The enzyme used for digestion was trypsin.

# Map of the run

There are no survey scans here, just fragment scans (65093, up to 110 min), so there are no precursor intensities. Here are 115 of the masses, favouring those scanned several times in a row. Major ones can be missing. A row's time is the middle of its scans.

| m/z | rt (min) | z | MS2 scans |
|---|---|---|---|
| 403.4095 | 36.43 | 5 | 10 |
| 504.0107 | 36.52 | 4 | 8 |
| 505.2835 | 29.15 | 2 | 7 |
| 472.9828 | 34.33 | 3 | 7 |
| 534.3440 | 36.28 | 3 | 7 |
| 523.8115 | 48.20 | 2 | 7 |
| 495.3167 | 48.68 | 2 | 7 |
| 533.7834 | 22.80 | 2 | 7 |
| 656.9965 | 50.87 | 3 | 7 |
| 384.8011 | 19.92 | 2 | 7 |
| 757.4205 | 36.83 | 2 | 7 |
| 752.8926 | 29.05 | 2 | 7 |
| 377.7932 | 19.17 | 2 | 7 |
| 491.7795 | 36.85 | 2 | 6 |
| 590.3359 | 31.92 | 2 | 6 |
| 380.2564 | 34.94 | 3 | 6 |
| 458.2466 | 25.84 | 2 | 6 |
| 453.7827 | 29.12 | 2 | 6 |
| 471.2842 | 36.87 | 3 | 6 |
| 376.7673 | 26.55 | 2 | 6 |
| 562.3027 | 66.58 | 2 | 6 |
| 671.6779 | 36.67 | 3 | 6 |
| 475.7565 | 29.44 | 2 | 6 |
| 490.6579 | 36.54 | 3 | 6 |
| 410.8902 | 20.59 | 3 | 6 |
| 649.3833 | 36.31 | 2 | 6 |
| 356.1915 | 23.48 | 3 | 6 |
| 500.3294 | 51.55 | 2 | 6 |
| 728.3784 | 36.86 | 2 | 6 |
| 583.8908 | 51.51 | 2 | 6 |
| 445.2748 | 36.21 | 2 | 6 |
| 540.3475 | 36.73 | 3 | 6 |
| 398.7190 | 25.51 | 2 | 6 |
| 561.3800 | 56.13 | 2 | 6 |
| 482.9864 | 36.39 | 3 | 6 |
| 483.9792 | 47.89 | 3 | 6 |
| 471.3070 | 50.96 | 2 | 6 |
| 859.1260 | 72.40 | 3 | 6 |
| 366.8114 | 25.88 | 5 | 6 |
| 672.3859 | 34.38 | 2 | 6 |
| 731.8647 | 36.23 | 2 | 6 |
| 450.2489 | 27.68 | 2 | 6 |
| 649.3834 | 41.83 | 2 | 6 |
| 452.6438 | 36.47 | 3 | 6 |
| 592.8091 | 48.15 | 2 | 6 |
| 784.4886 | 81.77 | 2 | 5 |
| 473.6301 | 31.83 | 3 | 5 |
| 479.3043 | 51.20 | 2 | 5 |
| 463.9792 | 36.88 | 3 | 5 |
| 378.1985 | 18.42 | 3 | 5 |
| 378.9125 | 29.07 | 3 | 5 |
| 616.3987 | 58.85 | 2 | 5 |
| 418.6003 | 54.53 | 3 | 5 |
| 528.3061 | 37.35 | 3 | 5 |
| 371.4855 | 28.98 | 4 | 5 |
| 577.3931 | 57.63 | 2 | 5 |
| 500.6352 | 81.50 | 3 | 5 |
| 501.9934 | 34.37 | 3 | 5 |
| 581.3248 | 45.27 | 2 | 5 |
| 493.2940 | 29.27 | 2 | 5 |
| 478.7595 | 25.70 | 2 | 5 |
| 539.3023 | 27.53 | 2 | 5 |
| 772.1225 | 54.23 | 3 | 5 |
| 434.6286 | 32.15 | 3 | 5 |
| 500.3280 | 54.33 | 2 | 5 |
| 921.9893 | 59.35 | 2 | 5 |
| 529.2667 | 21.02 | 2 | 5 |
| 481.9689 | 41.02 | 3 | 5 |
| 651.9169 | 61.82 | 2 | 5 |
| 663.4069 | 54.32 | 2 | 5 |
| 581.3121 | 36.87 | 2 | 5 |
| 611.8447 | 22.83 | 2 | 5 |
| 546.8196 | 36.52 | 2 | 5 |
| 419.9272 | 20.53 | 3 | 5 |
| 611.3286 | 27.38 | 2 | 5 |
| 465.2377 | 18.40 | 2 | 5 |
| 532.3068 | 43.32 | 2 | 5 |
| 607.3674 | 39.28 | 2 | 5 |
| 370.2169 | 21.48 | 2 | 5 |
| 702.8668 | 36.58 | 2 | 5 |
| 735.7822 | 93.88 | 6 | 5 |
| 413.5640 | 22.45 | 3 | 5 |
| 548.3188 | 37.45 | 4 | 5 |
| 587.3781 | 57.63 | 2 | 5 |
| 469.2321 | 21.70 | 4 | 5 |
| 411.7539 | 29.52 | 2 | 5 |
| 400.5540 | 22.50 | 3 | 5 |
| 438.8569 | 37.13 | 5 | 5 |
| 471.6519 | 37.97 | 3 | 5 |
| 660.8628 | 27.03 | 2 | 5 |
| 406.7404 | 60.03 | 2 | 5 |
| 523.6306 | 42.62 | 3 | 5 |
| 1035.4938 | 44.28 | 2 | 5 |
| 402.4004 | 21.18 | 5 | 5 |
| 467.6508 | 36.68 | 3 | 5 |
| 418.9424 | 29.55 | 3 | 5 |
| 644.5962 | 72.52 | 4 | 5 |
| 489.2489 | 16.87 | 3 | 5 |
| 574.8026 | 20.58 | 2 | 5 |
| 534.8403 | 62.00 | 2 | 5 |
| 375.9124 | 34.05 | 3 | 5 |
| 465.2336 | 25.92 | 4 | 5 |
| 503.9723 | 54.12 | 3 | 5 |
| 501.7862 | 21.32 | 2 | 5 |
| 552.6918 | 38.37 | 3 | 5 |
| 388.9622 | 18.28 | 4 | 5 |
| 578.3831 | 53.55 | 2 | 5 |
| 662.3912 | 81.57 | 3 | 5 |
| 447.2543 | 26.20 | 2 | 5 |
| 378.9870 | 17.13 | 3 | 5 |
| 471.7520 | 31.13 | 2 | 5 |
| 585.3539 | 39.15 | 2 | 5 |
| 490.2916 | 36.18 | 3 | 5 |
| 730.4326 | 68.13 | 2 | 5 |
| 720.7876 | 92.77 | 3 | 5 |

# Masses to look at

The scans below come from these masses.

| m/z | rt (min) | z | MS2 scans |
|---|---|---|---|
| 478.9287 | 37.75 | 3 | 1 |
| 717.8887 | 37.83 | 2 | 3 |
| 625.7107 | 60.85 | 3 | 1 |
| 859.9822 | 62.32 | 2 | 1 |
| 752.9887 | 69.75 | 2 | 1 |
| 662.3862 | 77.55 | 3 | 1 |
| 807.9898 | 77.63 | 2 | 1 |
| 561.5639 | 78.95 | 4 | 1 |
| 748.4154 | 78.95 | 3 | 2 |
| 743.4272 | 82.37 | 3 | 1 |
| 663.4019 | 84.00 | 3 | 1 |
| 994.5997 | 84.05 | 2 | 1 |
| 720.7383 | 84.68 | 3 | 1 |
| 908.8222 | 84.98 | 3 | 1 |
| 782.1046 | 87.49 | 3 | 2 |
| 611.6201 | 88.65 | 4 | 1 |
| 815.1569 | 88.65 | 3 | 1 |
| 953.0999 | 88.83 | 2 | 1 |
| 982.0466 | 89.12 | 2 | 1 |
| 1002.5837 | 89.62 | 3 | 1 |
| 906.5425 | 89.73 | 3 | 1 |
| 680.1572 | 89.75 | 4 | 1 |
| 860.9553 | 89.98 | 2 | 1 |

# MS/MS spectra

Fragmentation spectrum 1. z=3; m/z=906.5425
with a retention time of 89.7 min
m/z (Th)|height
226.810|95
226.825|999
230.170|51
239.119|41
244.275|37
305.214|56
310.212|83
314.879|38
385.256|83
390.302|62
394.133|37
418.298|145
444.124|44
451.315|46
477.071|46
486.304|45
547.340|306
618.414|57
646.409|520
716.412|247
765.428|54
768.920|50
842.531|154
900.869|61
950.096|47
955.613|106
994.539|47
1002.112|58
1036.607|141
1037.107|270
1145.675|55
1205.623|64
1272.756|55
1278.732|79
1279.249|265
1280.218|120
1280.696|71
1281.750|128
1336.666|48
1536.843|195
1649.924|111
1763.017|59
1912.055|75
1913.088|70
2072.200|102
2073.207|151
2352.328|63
Putative IDs:
1. (tmtpro)-IEVPVLIISGEK(tmtpro)DMVTPIR - high
Explained peaks:
- 646.409: b3
- 547.340: b2
- 1037.107: y16(2+)+i
- 716.412: y6
- 1536.843: y11
- 842.531: b5
- 2073.207: y16+i
- 418.298: b1
- 1036.607: y16(2+)
- 1649.924: y12
- 955.613: b6
- 2072.200: y16
- 385.256: y3
- 310.212: int(PVL)
- 390.302: a1
- 900.869: parent-NH3(3+)
- 1763.017: y13
- 618.414: a3
- 305.214: tag ion
- 768.920: y11(2+)
- 486.304: y4

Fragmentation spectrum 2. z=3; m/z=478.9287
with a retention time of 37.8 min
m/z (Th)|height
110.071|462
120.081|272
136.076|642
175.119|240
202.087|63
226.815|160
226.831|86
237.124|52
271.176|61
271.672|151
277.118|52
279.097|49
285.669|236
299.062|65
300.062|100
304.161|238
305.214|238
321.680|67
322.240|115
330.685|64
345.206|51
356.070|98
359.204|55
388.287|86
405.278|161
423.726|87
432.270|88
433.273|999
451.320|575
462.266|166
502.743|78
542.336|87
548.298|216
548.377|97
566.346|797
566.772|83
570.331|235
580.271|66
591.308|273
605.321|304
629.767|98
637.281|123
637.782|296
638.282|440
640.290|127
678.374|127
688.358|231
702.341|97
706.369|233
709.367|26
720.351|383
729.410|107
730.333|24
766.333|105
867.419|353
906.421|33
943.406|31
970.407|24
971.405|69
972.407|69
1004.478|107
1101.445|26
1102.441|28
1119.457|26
Putative IDs:
1. (tmtpro)-QDGTYDK(tmtpro) - high
Explained peaks:
- 433.273: b1
- 566.346: y2
- 136.076: imm(Y)
- 451.320: y1
- 605.321: b3
- 305.214: tag ion
- 706.369: b4
- 688.358: b4-H2O
- 548.298: b2
- 405.278: a1
- 678.374: a4
- 729.410: y3
Probable co-eluting peptide: (tmtpro)-QHFEESSLR, charge 3, m/z 479.59; its peaks: y1 175.119, y4 462.266, b2 570.331, y5 591.308, y6 720.351, y7 867.419, y8 1004.478

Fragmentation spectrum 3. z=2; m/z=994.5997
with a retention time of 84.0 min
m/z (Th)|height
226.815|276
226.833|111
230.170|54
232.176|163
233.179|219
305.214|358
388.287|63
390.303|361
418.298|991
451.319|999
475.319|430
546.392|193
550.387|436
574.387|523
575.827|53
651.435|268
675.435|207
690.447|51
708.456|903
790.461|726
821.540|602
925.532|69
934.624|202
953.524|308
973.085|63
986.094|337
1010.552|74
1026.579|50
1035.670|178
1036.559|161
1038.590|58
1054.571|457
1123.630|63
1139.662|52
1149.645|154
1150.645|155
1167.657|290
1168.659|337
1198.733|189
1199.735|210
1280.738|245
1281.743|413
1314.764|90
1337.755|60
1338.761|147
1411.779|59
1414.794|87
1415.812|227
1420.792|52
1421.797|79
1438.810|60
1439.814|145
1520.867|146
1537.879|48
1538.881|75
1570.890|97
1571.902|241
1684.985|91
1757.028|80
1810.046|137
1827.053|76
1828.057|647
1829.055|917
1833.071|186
Putative IDs:
1. (tmtpro)-IGVTDYTILGTVK(tmtpro) - high
Explained peaks:
- 451.319: y1
- 418.298: b1
- 708.456: y4
- 790.461: b5
- 821.540: y5
- 574.387: b3
- 1054.571: b7
- 550.387: y2
- 475.319: b2
- 390.303: a1
- 305.214: tag ion
- 986.094: parent-NH3(2+)
- 1168.659: b8+i
- 953.524: b6
- 1167.657: b8
- 651.435: y3
- 1280.738: b9
- 1199.735: y8+i
- 675.435: b4
- 934.624: y6
- 546.392: a3
- 1198.733: y8
- 1035.670: y7
- 1036.559: b7-H2O
- 1150.645: b8-H2O+i
- 1149.645: b8-H2O
- 1570.890: y12
- 1421.797: b11-H2O+i
- 1538.881: b12+i
- 925.532: a6
- 1438.810: b11
- 1337.755: b10
- 1139.662: a8
- 1420.792: b11-H2O
- 690.447: y4-H2O
- 1026.579: a7
- 1537.879: b12

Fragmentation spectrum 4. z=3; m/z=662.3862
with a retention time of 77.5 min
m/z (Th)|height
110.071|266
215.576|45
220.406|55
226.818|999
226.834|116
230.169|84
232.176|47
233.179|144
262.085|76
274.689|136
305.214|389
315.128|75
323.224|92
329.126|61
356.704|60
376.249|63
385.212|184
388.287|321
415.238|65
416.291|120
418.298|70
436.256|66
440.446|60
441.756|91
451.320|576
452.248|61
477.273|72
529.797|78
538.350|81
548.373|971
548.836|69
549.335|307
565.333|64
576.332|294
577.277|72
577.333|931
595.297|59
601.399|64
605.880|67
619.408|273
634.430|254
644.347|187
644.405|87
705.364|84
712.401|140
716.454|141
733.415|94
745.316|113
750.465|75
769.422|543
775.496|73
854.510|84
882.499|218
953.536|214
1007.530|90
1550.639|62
Putative IDs:
1. (tmtpro)-M(ox)LFGLAQEGVAPK(tmtpro) - high
Explained peaks:
- 548.373: y2
- 451.320: y1
- 769.422: b4
- 305.214: tag ion
- 619.408: y3
- 882.499: b5
- 953.536: b6
- 712.401: b3
- 274.689: y2(2+)
- 854.510: a5
- 315.128: int(QEG)
- 775.496: y5
- 565.333: b2
- 601.399: y3-H2O
- 452.248: b1

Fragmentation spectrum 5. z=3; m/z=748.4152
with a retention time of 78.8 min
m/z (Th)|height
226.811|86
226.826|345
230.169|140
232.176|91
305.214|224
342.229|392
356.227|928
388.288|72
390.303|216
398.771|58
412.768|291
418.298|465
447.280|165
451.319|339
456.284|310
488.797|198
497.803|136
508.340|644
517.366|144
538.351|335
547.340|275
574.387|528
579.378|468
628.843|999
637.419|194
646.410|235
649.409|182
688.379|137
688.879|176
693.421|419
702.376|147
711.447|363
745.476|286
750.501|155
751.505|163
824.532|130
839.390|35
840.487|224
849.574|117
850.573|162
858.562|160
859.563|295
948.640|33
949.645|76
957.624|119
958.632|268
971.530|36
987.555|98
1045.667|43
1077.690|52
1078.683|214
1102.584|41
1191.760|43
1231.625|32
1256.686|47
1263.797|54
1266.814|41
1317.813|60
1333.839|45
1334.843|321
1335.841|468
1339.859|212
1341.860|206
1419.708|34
Putative IDs:
1. (tmtpro)-LVGHLSTEDFFNAGK(tmtpro) - high
Explained peaks:
- 628.843: b9(2+)
- 356.227: b4(2+)
- 508.340: y2
- 574.387: b3
- 579.378: y3
- 418.298: b1
- 693.421: y4
- 711.447: b4
- 451.319: y1
- 456.284: b6(2+)
- 412.768: b5(2+)
- 305.214: tag ion
- 840.487: y5
- 390.303: a1
- 447.280: b6-H2O(2+)
- 702.376: b10(2+)
- 517.366: b2
- 497.803: b7-H2O(2+)
- 824.532: b5
- 987.555: y6
- 1256.686: b9
- 1102.584: y7
- 1419.708: y10
- 1231.625: y8
Probable co-eluting peptide: (tmtpro)-IEVVLVSK(tmtpro), charge 2, m/z 747.99; its peaks: y2 538.351, b2 547.340, y3 637.419, b3 646.410, b4 745.476, y4 750.501, y5 849.574, b5 858.562, y6 948.640, b6 957.624

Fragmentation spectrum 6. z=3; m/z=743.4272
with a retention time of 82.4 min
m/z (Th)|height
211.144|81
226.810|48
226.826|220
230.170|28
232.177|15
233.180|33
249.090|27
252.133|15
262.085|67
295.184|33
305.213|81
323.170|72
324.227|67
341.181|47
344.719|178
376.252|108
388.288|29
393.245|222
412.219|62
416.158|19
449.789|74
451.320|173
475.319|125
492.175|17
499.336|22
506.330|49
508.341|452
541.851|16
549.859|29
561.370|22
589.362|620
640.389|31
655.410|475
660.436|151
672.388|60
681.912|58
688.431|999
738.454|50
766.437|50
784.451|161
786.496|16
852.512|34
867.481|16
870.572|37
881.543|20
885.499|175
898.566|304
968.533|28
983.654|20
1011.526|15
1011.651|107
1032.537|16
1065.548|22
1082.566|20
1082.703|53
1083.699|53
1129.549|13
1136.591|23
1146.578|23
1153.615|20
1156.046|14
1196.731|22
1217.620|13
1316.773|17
Putative IDs:
1. (tmtpro)-AVNVPLLANM(ox)TEFGK(tmtpro) - high
Explained peaks:
- 688.431: b4
- 589.362: b3
- 655.410: y3
- 508.341: y2
- 898.566: b6
- 885.499: y5
- 451.320: y1
- 784.451: y4
- 660.436: a4
- 475.319: b2
- 376.252: b1
- 1011.651: b7
- 211.144: int(PL)
- 305.213: tag ion
- 262.085: int(NM(ox))
- 324.227: int(PLL)
- 766.437: y4-H2O
- 870.572: a6
- 968.533: y6-CH4SO
- 249.090: int(M(ox)T)
- 1146.578: y7
- 1196.731: b9
- 561.370: a3
- 1153.615: y8-CH4SO
- 881.543: b6-NH3
- 983.654: a7
- 492.175: int(NM(ox)TE)
- 867.481: y5-H2O
- 1032.537: y6
- 1217.620: y8
- 1129.549: y7-NH3

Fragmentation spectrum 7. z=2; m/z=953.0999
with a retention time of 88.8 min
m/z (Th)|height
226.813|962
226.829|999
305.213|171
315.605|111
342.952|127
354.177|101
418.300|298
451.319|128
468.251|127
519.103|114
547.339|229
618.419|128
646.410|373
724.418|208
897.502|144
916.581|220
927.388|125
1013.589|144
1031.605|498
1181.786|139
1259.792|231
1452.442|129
Compared with scan 1, this peptide measures about 812.42 Da lighter. Recurring here: scan 1's b1, b2 and b3. Shifted by that mass: scan 1's y11 to 724.418 (y4 here), y16 to 1259.792 (y9 here).
Putative IDs:
1. (tmtpro)-IEVPVLIISGEK(tmtpro) - fairly high
Explained peaks:
- 646.410: b3
- 418.300: b1
- 1259.792: y9
- 547.339: b2
- 724.418: y4
- 305.213: tag ion
- 1181.786: b8
- 618.419: a3
- 451.319: y1

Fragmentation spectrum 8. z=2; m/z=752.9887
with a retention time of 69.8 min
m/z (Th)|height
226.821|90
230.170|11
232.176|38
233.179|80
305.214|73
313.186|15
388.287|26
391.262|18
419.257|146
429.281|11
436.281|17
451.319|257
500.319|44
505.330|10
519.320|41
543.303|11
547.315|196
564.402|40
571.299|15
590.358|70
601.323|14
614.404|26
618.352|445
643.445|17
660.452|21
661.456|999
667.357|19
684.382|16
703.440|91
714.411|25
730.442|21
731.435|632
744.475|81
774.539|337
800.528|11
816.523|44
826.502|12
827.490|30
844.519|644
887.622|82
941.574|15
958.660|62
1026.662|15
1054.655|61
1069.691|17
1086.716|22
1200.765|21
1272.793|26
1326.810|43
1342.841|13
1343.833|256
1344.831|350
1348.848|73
Putative IDs:
1. (tmtpro)-NQAILPLK(tmtpro) - high
Explained peaks:
- 661.456: y3
- 844.519: b5
- 731.435: b4
- 618.352: b3
- 774.539: y4
- 451.319: y1
- 547.315: b2
- 419.257: b1
- 703.440: a4
- 887.622: y5
- 744.475: parent-NH3(2+)
- 305.214: tag ion
- 590.358: a3
- 958.660: y6
- 1054.655: b7
- 816.523: a5
- 519.320: a2
- 564.402: y2
- 827.490: b5-NH3
- 714.411: b4-NH3
- 1086.716: y7
- 391.262: a1
- 1069.691: y7-NH3
- 643.445: y3-H2O
- 941.574: b6
- 313.186: int(QAI)
- 1026.662: a7
- 601.323: b3-NH3
- 826.502: b5-H2O

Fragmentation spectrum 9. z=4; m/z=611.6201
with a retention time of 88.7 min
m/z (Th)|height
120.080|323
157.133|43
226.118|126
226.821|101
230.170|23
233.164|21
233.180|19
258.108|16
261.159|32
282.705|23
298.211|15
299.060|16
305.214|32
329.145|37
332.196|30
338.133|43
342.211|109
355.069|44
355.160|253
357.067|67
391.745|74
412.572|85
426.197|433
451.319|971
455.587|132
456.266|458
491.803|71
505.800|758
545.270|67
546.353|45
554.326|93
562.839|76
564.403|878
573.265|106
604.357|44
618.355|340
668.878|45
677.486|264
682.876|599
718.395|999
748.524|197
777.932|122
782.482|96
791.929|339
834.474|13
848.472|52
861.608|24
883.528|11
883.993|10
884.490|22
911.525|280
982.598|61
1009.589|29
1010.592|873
Putative IDs:
1. (tmtpro)-AIGHVEVPQEAFLAILK(tmtpro) - high
Explained peaks:
- 718.395: b11(2+)
- 451.319: y1
- 564.403: y2
- 1010.592: b7
- 505.800: b7(2+)
- 682.876: b10(2+)
- 456.266: b6(2+)
- 426.197: int(PQEA)
- 618.355: b9(2+)
- 791.929: b12(2+)
- 120.080: imm(F)
- 911.525: b6
- 677.486: y3
- 355.160: int(PQE)
- 748.524: y4
- 226.118: int(PQ)
- 342.211: b4(2+)
- 573.265: int(PQEAF)
- 782.482: b5
- 554.326: b8(2+)
- 391.745: b5(2+)
- 982.598: a7
- 848.472: b13(2+)
- 546.353: b3
- 329.145: int(QEA)
- 261.159: int(FL)
- 305.214: tag ion
- 332.196: int(AFL)
- 861.608: y5
- 282.705: y2(2+)
- 884.490: b14(2+)+i
- 233.164: int(FL-CO)
- 258.108: int(QE)
- 298.211: int(LAI)
- 883.528: a6
- 883.993: b14(2+)

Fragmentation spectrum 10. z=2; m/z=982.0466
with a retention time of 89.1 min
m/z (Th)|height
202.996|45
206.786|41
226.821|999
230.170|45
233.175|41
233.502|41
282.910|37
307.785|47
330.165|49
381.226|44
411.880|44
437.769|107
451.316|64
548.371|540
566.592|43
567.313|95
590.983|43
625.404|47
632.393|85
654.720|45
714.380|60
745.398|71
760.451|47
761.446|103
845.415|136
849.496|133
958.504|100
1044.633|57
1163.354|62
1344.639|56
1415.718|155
Putative IDs:
1. (tmtpro)-FDFMITQLDPK(tmtpro) - high
Explained peaks:
- 548.371: y2
- 1415.718: b9
- 845.415: b4
- 958.504: b5
- 567.313: b2
- 451.316: y1
- 714.380: b3

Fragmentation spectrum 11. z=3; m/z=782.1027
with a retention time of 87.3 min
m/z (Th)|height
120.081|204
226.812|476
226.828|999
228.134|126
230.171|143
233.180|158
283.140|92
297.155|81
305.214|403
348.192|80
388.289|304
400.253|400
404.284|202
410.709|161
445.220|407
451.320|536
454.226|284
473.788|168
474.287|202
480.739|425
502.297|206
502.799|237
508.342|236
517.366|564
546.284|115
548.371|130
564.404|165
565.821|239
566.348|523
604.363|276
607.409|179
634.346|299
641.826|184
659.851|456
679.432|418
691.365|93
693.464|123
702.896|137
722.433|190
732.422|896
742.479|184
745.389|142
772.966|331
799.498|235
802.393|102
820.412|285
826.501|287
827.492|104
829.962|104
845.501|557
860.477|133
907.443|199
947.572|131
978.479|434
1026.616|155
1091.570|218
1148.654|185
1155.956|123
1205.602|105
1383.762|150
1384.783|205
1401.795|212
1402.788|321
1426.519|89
Putative IDs:
1. (tmtpro)-NSQGESALNLSLFLK(tmtpro)D - high
Explained peaks:
- 566.348: y2
- 978.479: b7
- 679.432: y3
- 305.214: tag ion
- 634.346: b3
- 826.501: y4
- 820.412: b5
- 1091.570: b8
- 120.081: imm(F)
- 907.443: b6
- 1026.616: y6
- 693.464: int(FLK(tmtpro))
- 1205.602: b9
- 802.393: b5-H2O
- 691.365: b4
- 348.192: int(SLF)

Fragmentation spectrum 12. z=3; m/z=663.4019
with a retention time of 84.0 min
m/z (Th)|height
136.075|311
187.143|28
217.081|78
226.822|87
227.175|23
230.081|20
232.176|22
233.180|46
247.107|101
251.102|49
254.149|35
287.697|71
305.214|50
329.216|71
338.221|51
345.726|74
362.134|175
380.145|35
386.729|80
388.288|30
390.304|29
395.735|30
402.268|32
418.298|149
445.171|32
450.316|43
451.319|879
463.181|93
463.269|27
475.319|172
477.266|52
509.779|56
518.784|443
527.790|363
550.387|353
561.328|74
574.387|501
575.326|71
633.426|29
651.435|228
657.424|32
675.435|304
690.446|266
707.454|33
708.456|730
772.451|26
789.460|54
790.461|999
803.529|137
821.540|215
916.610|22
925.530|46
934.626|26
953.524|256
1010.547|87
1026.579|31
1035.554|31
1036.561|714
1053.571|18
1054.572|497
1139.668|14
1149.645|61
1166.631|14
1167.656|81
Same neutral mass as scan 3, in a different charge state and at about the same time. Shared peaks include scan 3's b7, b8, y1, y2, y3, y4, y5 and y6.
Putative IDs:
1. (tmtpro)-IGVTDYTILGTVK(tmtpro) - high
Explained peaks:
- 790.461: b5
- 451.319: y1
- 708.456: y4
- 1036.561: b7-H2O
- 574.387: b3
- 1054.572: b7
- 550.387: y2
- 136.075: imm(Y)
- 675.435: b4
- 690.446: y4-H2O
- 953.524: b6
- 651.435: y3
- 821.540: y5
- 362.134: int(TDY-H2O)
- 475.319: b2
- 418.298: b1
- 803.529: y5-H2O
- 1167.656: b8
- 217.081: int(TD)
- 345.726: y4-H2O(2+)
- 1149.645: b8-H2O
- 305.214: tag ion
- 925.530: a6
- 380.145: int(TDY)
- 402.268: y5-H2O(2+)
- 657.424: b4-H2O
- 1026.579: a7
- 390.304: a1
- 633.426: y3-H2O
- 934.626: y6
- 772.451: b5-H2O
- 227.175: int(IL)
- 916.610: y6-H2O
- 1139.668: a8

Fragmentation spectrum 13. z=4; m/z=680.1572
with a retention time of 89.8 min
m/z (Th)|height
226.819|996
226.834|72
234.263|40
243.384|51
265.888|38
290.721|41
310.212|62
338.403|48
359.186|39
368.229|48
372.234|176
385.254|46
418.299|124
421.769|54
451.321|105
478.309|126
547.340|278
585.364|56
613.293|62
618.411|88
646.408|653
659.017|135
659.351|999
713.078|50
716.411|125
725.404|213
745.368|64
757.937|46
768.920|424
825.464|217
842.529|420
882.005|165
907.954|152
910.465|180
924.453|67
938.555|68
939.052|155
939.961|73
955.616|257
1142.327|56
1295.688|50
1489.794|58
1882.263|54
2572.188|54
The same neutral mass as scan 1, in a different charge state and at about the same time. Recurring here: that scan's b1, b2, b3, b5, b6, y3, y6 and y11(2+).
Putative IDs:
1. (tmtpro)-IEVPVLIISGEK(tmtpro)DMVTPIR - high
Explained peaks:
- 646.408: b3
- 768.920: y11(2+)
- 842.529: b5
- 547.340: b2
- 955.616: b6
- 825.464: y12(2+)
- 725.404: y10(2+)
- 882.005: y13(2+)
- 716.411: y6
- 418.299: b1
- 618.411: a3
- 938.555: y14(2+)
- 310.212: int(PVL)
- 368.229: y3-NH3
- 385.254: y3

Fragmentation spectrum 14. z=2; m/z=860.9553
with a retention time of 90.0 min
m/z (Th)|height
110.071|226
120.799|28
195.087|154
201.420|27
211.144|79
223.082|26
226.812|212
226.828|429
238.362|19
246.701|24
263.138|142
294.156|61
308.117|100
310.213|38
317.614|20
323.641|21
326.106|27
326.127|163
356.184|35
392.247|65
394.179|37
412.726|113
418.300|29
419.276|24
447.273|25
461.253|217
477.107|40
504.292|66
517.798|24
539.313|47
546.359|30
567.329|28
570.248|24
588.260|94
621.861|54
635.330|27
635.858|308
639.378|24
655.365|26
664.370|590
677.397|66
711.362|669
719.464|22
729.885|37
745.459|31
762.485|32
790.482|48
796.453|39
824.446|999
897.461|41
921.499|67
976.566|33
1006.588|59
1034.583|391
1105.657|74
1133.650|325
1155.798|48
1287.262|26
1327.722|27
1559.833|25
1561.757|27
Putative IDs:
1. (tmtpro)-SFGDIPLVHGMPF - high
Explained peaks:
- 824.446: b5
- 711.362: b4
- 664.370: b10(2+)
- 1034.583: b7
- 1133.650: b8
- 635.858: b9(2+)
- 110.071: imm(H)
- 326.127: int(HGM)
- 195.087: int(HG)
- 263.138: y2
- 588.260: y5
- 211.144: int(IP)
- 1105.657: a8
- 921.499: b6
- 504.292: int(PLVHG)
- 392.247: b1
- 294.156: int(VHG)
- 1006.588: a7
- 539.313: b2
- 897.461: y8
- 796.453: a5
- 310.213: int(PLV)
- 394.179: y3
- 729.885: b11(2+)
- 635.330: int(PLVHGM)
- 1327.722: b10
- 655.365: b10-H2O(2+)
- 447.273: int(PLVH)

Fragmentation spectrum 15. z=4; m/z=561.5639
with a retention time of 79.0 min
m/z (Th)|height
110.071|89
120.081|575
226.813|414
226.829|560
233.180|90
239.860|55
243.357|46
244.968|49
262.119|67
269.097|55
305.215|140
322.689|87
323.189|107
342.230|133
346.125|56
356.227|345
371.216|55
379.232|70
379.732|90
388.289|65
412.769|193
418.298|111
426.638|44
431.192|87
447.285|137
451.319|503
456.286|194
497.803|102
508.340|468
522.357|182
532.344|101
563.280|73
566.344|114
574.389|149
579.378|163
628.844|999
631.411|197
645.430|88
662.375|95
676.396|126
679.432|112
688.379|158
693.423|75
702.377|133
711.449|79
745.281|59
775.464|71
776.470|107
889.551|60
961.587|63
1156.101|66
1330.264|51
The same neutral mass as scan 5, in a different charge state and at about the same time. Shared peaks include scan 5's b5(2+), b6(2+), b9(2+), b10(2+), y1, y2, y3 and y4.
Putative IDs:
1. (tmtpro)-LVGHLSTEDFFNAGK(tmtpro) - high
Explained peaks:
- 628.844: b9(2+)
- 120.081: imm(F)
- 451.319: y1
- 508.340: y2
- 356.227: b4(2+)
- 456.286: b6(2+)
- 412.769: b5(2+)
- 579.378: y3
- 574.389: b3
- 305.215: tag ion
- 447.285: b6-H2O(2+)
- 702.377: b10(2+)
- 676.396: y4-NH3
- 418.298: b1
- 497.803: b7-H2O(2+)
- 110.071: imm(H)
- 711.449: b4
- 693.423: y4
- 262.119: int(FN)
- 346.125: int(TED)

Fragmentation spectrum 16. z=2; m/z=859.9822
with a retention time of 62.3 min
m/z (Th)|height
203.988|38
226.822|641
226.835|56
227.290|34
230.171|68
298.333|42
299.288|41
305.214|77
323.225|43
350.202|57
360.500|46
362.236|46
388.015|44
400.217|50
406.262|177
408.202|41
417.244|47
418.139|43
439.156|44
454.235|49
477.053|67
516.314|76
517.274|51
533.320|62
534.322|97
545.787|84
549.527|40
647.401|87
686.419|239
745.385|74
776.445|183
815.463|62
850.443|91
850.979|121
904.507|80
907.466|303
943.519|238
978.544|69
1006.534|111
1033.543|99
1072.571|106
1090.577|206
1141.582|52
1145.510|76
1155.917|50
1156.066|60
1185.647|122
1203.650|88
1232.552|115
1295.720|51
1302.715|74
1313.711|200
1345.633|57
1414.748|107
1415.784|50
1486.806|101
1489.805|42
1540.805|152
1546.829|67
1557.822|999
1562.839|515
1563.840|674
Putative IDs:
1. (tmtpro)-TQLEQEGIVLER - high
Explained peaks:
- 686.419: y6
- 943.519: y8
- 1090.577: b7
- 1313.711: y11
- 776.445: b4
- 406.262: b1
- 1185.647: y10
- 850.979: parent-H2O(2+)
- 1072.571: y9
- 1033.543: b6
- 534.322: b2
- 1203.650: b8
- 647.401: b3
- 904.507: b5
- 305.214: tag ion
- 516.314: y4
- 1302.715: b9
- 815.463: y7
- 400.217: y3-NH3
- 1415.784: b10
- 417.244: y3

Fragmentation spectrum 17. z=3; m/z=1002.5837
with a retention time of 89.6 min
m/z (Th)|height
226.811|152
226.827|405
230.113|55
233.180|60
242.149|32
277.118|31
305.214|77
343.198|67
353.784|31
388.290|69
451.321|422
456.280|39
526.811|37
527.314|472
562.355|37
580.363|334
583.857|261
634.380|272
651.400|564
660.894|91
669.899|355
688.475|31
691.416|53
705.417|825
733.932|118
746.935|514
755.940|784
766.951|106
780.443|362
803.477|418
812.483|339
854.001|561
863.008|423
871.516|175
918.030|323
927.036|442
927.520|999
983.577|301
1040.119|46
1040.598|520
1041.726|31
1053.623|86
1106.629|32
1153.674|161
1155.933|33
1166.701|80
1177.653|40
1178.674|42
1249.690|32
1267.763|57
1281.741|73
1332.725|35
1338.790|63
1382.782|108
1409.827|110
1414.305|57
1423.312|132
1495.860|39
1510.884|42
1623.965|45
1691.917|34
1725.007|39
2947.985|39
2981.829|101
Putative IDs:
1. (tmtpro)-SK(tmtpro)NDITAATLTQIIFEAEK(tmtpro) - high
Explained peaks:
- 927.520: y5
- 705.417: b8(2+)
- 755.940: b9(2+)
- 651.400: y3
- 854.001: b11-H2O(2+)
- 1040.598: y6
- 746.935: b9-H2O(2+)
- 527.314: b4(2+)
- 927.036: b12(2+)
- 863.008: b11(2+)
- 451.321: y1
- 803.477: b10-H2O(2+)
- 780.443: y4
- 669.899: b7(2+)
- 812.483: b10(2+)
- 580.363: y2
- 918.030: b12-H2O(2+)
- 983.577: b13(2+)
- 634.380: b6(2+)
- 583.857: b5(2+)
- 1153.674: y7
- 1409.827: b8
- 1382.782: y9
- 660.894: b7-H2O(2+)
- 1053.623: b4
- 1166.701: b5
- 305.214: tag ion
- 1281.741: y8
- 343.198: int(LTQ)
- 1338.790: b7
- 1267.763: b6
- 230.113: int(TQ)
- 1040.119: b14(2+)
- 1623.965: b10
- 1510.884: b9
- 1495.860: y10
- 1725.007: b11
- 456.280: int(LTQI)
- 562.355: y2-H2O
- 242.149: int(QI)
- 277.118: int(FE)

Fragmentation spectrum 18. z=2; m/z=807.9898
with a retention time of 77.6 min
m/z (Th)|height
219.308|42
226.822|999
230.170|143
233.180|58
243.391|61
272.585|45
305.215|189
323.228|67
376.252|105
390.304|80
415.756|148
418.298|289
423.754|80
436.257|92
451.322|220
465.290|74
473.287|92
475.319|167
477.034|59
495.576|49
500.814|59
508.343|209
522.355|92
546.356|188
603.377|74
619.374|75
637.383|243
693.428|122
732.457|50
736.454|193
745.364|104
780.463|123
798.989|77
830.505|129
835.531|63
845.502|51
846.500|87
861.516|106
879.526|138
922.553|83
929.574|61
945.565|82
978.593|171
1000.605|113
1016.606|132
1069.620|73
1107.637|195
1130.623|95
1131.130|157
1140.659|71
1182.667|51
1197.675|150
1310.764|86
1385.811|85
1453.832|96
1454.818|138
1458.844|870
Putative IDs:
1. (tmtpro)-LGAFSVVEGK(tmtpro) - high
Explained peaks:
- 418.298: b1
- 637.383: y3
- 451.322: y1
- 508.343: y2
- 1107.637: b8
- 736.454: y4
- 305.215: tag ion
- 546.356: b3
- 978.593: b7
- 475.319: b2
- 1197.675: y9
- 879.526: b6
- 780.463: b5
- 693.428: b4
- 861.516: b6-H2O
- 922.553: y6
- 390.304: a1
- 798.989: parent-H2O(2+)
- 619.374: y3-H2O
- 1069.620: y7
- 1140.659: y8
- 835.531: y5

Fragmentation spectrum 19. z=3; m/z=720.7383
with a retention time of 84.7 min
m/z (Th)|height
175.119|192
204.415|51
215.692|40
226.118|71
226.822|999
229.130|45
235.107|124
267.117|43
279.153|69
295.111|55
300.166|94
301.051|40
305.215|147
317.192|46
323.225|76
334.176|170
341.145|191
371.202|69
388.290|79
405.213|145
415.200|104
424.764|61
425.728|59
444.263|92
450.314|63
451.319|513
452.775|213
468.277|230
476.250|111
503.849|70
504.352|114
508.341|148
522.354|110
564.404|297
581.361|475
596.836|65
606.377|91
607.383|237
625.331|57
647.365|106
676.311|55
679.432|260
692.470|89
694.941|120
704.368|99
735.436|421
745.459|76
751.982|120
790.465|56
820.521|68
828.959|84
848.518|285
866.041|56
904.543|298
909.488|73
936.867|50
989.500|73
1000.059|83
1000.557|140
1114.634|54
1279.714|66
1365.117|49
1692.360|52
Putative IDs:
1. (tmtpro)-YLPGIM(ox)FNPQDIK(tmtpro) - high
Explained peaks:
- 451.319: y1
- 581.361: b2
- 735.436: b4
- 904.543: y5
- 564.404: y2
- 848.518: b5
- 679.432: y3
- 468.277: b1
- 452.775: y5(2+)
- 341.145: int(PQD)
- 305.215: tag ion
- 415.200: int(PGIM(ox))
- 444.263: y5-NH3(2+)
- 820.521: a5
- 790.465: y4-NH3
- 676.311: int(PGIM(ox)FN)

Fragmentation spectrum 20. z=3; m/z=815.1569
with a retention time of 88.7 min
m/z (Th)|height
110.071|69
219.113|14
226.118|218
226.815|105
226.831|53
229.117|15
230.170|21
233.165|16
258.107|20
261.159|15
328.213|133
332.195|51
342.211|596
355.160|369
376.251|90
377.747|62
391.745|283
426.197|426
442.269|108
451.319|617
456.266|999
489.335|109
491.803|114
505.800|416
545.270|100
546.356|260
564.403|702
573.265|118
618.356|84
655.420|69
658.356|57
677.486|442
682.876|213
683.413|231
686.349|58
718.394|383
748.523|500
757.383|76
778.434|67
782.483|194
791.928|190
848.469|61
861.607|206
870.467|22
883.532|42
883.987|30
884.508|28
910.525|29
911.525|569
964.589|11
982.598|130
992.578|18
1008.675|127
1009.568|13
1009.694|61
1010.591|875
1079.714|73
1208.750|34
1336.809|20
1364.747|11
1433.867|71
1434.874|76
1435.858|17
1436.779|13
Same neutral mass as scan 9, in a different charge state and at about the same time. Recurring here: scan 9's b12(2+), b13(2+), b14(2+), y1, y2, y3, y4 and y5.
Putative IDs:
1. (tmtpro)-AIGHVEVPQEAFLAILK(tmtpro) - high
Explained peaks:
- 456.266: b6(2+)
- 1010.591: b7
- 564.403: y2
- 451.319: y1
- 342.211: b4(2+)
- 911.525: b6
- 748.523: y4
- 677.486: y3
- 426.197: int(PQEA)
- 505.800: b7(2+)
- 718.394: b11(2+)
- 355.160: int(PQE)
- 391.745: b5(2+)
- 546.356: b3
- 683.413: b4
- 226.118: int(PQ)
- 682.876: b10(2+)
- 861.607: y5
- 782.483: b5
- 791.928: b12(2+)
- 982.598: a7
- 1008.675: y6
- 573.265: int(PQEAF)
- 489.335: b2
- 376.251: b1
- 618.356: b9(2+)
- 1434.874: y10+i
- 1079.714: y7
- 1433.867: y10
- 110.071: imm(H)
- 655.420: a4
- 848.469: b13(2+)
- 686.349: int(PQEAFL)
- 332.195: int(AFL)
- 883.532: a6
- 1208.750: y8
- 883.987: b14(2+)
- 1336.809: y9
- 258.107: int(QE)
- 992.578: b7-H2O
- 233.165: int(FL-CO)
- 261.159: int(FL)
- 229.117: int(VE)
- 219.113: int(AF)
- 1364.747: b10

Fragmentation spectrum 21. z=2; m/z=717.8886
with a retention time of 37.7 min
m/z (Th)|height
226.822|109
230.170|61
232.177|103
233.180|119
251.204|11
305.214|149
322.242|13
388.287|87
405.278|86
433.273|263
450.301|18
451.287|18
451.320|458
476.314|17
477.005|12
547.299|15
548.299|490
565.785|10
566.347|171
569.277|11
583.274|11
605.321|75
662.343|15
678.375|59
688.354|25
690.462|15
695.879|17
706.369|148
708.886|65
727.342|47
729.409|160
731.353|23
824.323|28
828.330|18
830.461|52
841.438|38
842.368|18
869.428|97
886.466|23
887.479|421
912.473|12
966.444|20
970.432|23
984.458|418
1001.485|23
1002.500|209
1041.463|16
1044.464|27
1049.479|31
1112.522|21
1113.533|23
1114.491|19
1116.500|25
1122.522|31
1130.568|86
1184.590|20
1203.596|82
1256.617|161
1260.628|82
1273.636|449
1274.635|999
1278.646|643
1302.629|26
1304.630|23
The same neutral mass as scan 2, in a different charge state and at about the same time. Recurring here: that scan's b1, b2, b3, b4, y1, y2 and y3.
Putative IDs:
1. (tmtpro)-QDGTYDK(tmtpro) - high
Explained peaks:
- 548.299: b2
- 451.320: y1
- 887.479: y5
- 984.458: b6
- 433.273: b1
- 1002.500: y6
- 566.347: y2
- 729.409: y3
- 305.214: tag ion
- 706.369: b4
- 869.428: b5
- 405.278: a1
- 605.321: b3
- 708.886: parent-H2O(2+)
- 678.375: a4
- 830.461: y4
- 841.438: a5
- 688.354: b4-H2O
- 966.444: b6-H2O

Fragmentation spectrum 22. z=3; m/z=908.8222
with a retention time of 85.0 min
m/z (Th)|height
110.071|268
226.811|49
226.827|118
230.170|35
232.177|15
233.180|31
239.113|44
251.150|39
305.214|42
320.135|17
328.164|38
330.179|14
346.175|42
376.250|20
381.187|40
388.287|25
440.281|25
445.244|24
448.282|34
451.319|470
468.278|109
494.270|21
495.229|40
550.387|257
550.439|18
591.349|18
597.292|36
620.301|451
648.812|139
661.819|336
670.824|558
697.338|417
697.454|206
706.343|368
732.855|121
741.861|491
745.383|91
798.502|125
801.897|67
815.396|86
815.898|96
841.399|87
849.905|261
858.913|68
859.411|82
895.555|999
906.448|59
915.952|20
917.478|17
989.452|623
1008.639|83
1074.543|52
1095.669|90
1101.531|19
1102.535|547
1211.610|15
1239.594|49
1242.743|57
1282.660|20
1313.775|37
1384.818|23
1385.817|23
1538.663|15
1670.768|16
Putative IDs:
1. (tmtpro)-YYNEDLHTAAFSLPTFVK(tmtpro) - high
Explained peaks:
- 895.555: y5
- 989.452: b5
- 670.824: b8(2+)
- 1102.535: b6
- 741.861: b10(2+)
- 451.319: y1
- 620.301: b7(2+)
- 697.338: b9-H2O(2+)
- 706.343: b9(2+)
- 661.819: b8-H2O(2+)
- 110.071: imm(H)
- 849.905: b12-H2O(2+)
- 550.387: y2
- 697.454: y3
- 798.502: y4
- 732.855: b10-H2O(2+)
- 468.278: b1
- 815.898: b11(2+)+i
- 745.383: b3
- 1095.669: y7
- 815.396: b11(2+)
- 1008.639: y6
- 859.411: b12(2+)+i
- 858.913: b12(2+)
- 906.448: b13-H2O(2+)
- 1242.743: y8
- 1074.543: a6
- 1239.594: b7
- 239.113: int(HT)
- 305.214: tag ion
- 346.175: int(PTF)
- 381.187: int(HTAA)
- 251.150: int(LH)
- 328.164: int(PTF-H2O)
- 1313.775: y9
- 448.282: y5(2+)
- 440.281: a1
- 445.244: int(FSLP)
- 1385.817: y10+i
- 1384.818: y10

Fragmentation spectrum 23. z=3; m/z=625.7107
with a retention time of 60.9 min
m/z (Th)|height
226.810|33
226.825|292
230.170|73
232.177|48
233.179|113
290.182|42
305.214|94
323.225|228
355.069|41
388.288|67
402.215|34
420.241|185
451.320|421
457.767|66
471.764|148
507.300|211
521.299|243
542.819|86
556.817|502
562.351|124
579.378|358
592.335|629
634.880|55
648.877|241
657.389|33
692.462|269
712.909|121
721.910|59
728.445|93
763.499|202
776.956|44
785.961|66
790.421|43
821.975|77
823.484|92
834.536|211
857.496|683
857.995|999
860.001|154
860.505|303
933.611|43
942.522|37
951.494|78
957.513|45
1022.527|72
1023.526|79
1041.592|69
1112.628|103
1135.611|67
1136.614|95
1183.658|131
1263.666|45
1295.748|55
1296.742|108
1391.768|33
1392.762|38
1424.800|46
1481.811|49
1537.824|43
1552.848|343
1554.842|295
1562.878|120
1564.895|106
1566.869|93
Putative IDs:
1. (tmtpro)-LNE(-h2o)GLEVAAAGLK(tmtpro) - very low
2. (tmtpro)-LNEGLE(-h2o)VAAAGLK(tmtpro) - very low
The site of the modification is ambiguous.
Explained peaks for the leading candidate:
- 451.320: y1
- 692.462: y4
- 834.536: y6
- 763.499: y5
- 1183.658: b9
- 1112.628: b8
- 305.214: tag ion
- 1041.592: b7
- 1424.800: b12
- 933.611: y7
- 942.522: b6

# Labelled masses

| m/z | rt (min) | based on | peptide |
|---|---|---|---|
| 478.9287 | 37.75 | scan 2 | (tmtpro)-QDGTYDK(tmtpro) |
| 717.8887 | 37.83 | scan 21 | (tmtpro)-QDGTYDK(tmtpro) |
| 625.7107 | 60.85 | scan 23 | (tmtpro)-LNE(-h2o)GLEVAAAGLK(tmtpro) (only a guess) |
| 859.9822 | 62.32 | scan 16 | (tmtpro)-TQLEQEGIVLER |
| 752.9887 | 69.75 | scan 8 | (tmtpro)-NQAILPLK(tmtpro) |
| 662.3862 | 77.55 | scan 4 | (tmtpro)-M(ox)LFGLAQEGVAPK(tmtpro) |
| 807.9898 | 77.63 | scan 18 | (tmtpro)-LGAFSVVEGK(tmtpro) |
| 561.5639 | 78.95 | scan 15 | (tmtpro)-LVGHLSTEDFFNAGK(tmtpro) |
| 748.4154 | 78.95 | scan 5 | (tmtpro)-LVGHLSTEDFFNAGK(tmtpro) |
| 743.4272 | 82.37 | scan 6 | (tmtpro)-AVNVPLLANM(ox)TEFGK(tmtpro) |
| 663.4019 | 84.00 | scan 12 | (tmtpro)-IGVTDYTILGTVK(tmtpro) |
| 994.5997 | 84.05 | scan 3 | (tmtpro)-IGVTDYTILGTVK(tmtpro) |
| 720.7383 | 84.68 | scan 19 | (tmtpro)-YLPGIM(ox)FNPQDIK(tmtpro) |
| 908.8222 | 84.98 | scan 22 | (tmtpro)-YYNEDLHTAAFSLPTFVK(tmtpro) |
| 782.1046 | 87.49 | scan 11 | (tmtpro)-NSQGESALNLSLFLK(tmtpro)D |
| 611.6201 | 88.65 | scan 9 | (tmtpro)-AIGHVEVPQEAFLAILK(tmtpro) |
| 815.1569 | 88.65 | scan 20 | (tmtpro)-AIGHVEVPQEAFLAILK(tmtpro) |
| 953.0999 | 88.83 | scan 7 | (tmtpro)-IEVPVLIISGEK(tmtpro) |
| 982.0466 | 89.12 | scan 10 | (tmtpro)-FDFMITQLDPK(tmtpro) |
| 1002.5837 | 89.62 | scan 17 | (tmtpro)-SK(tmtpro)NDITAATLTQIIFEAEK(tmtpro) |
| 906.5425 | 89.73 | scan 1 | (tmtpro)-IEVPVLIISGEK(tmtpro)DMVTPIR |
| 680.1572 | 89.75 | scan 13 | (tmtpro)-IEVPVLIISGEK(tmtpro)DMVTPIR |
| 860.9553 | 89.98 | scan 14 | (tmtpro)-SFGDIPLVHGMPF |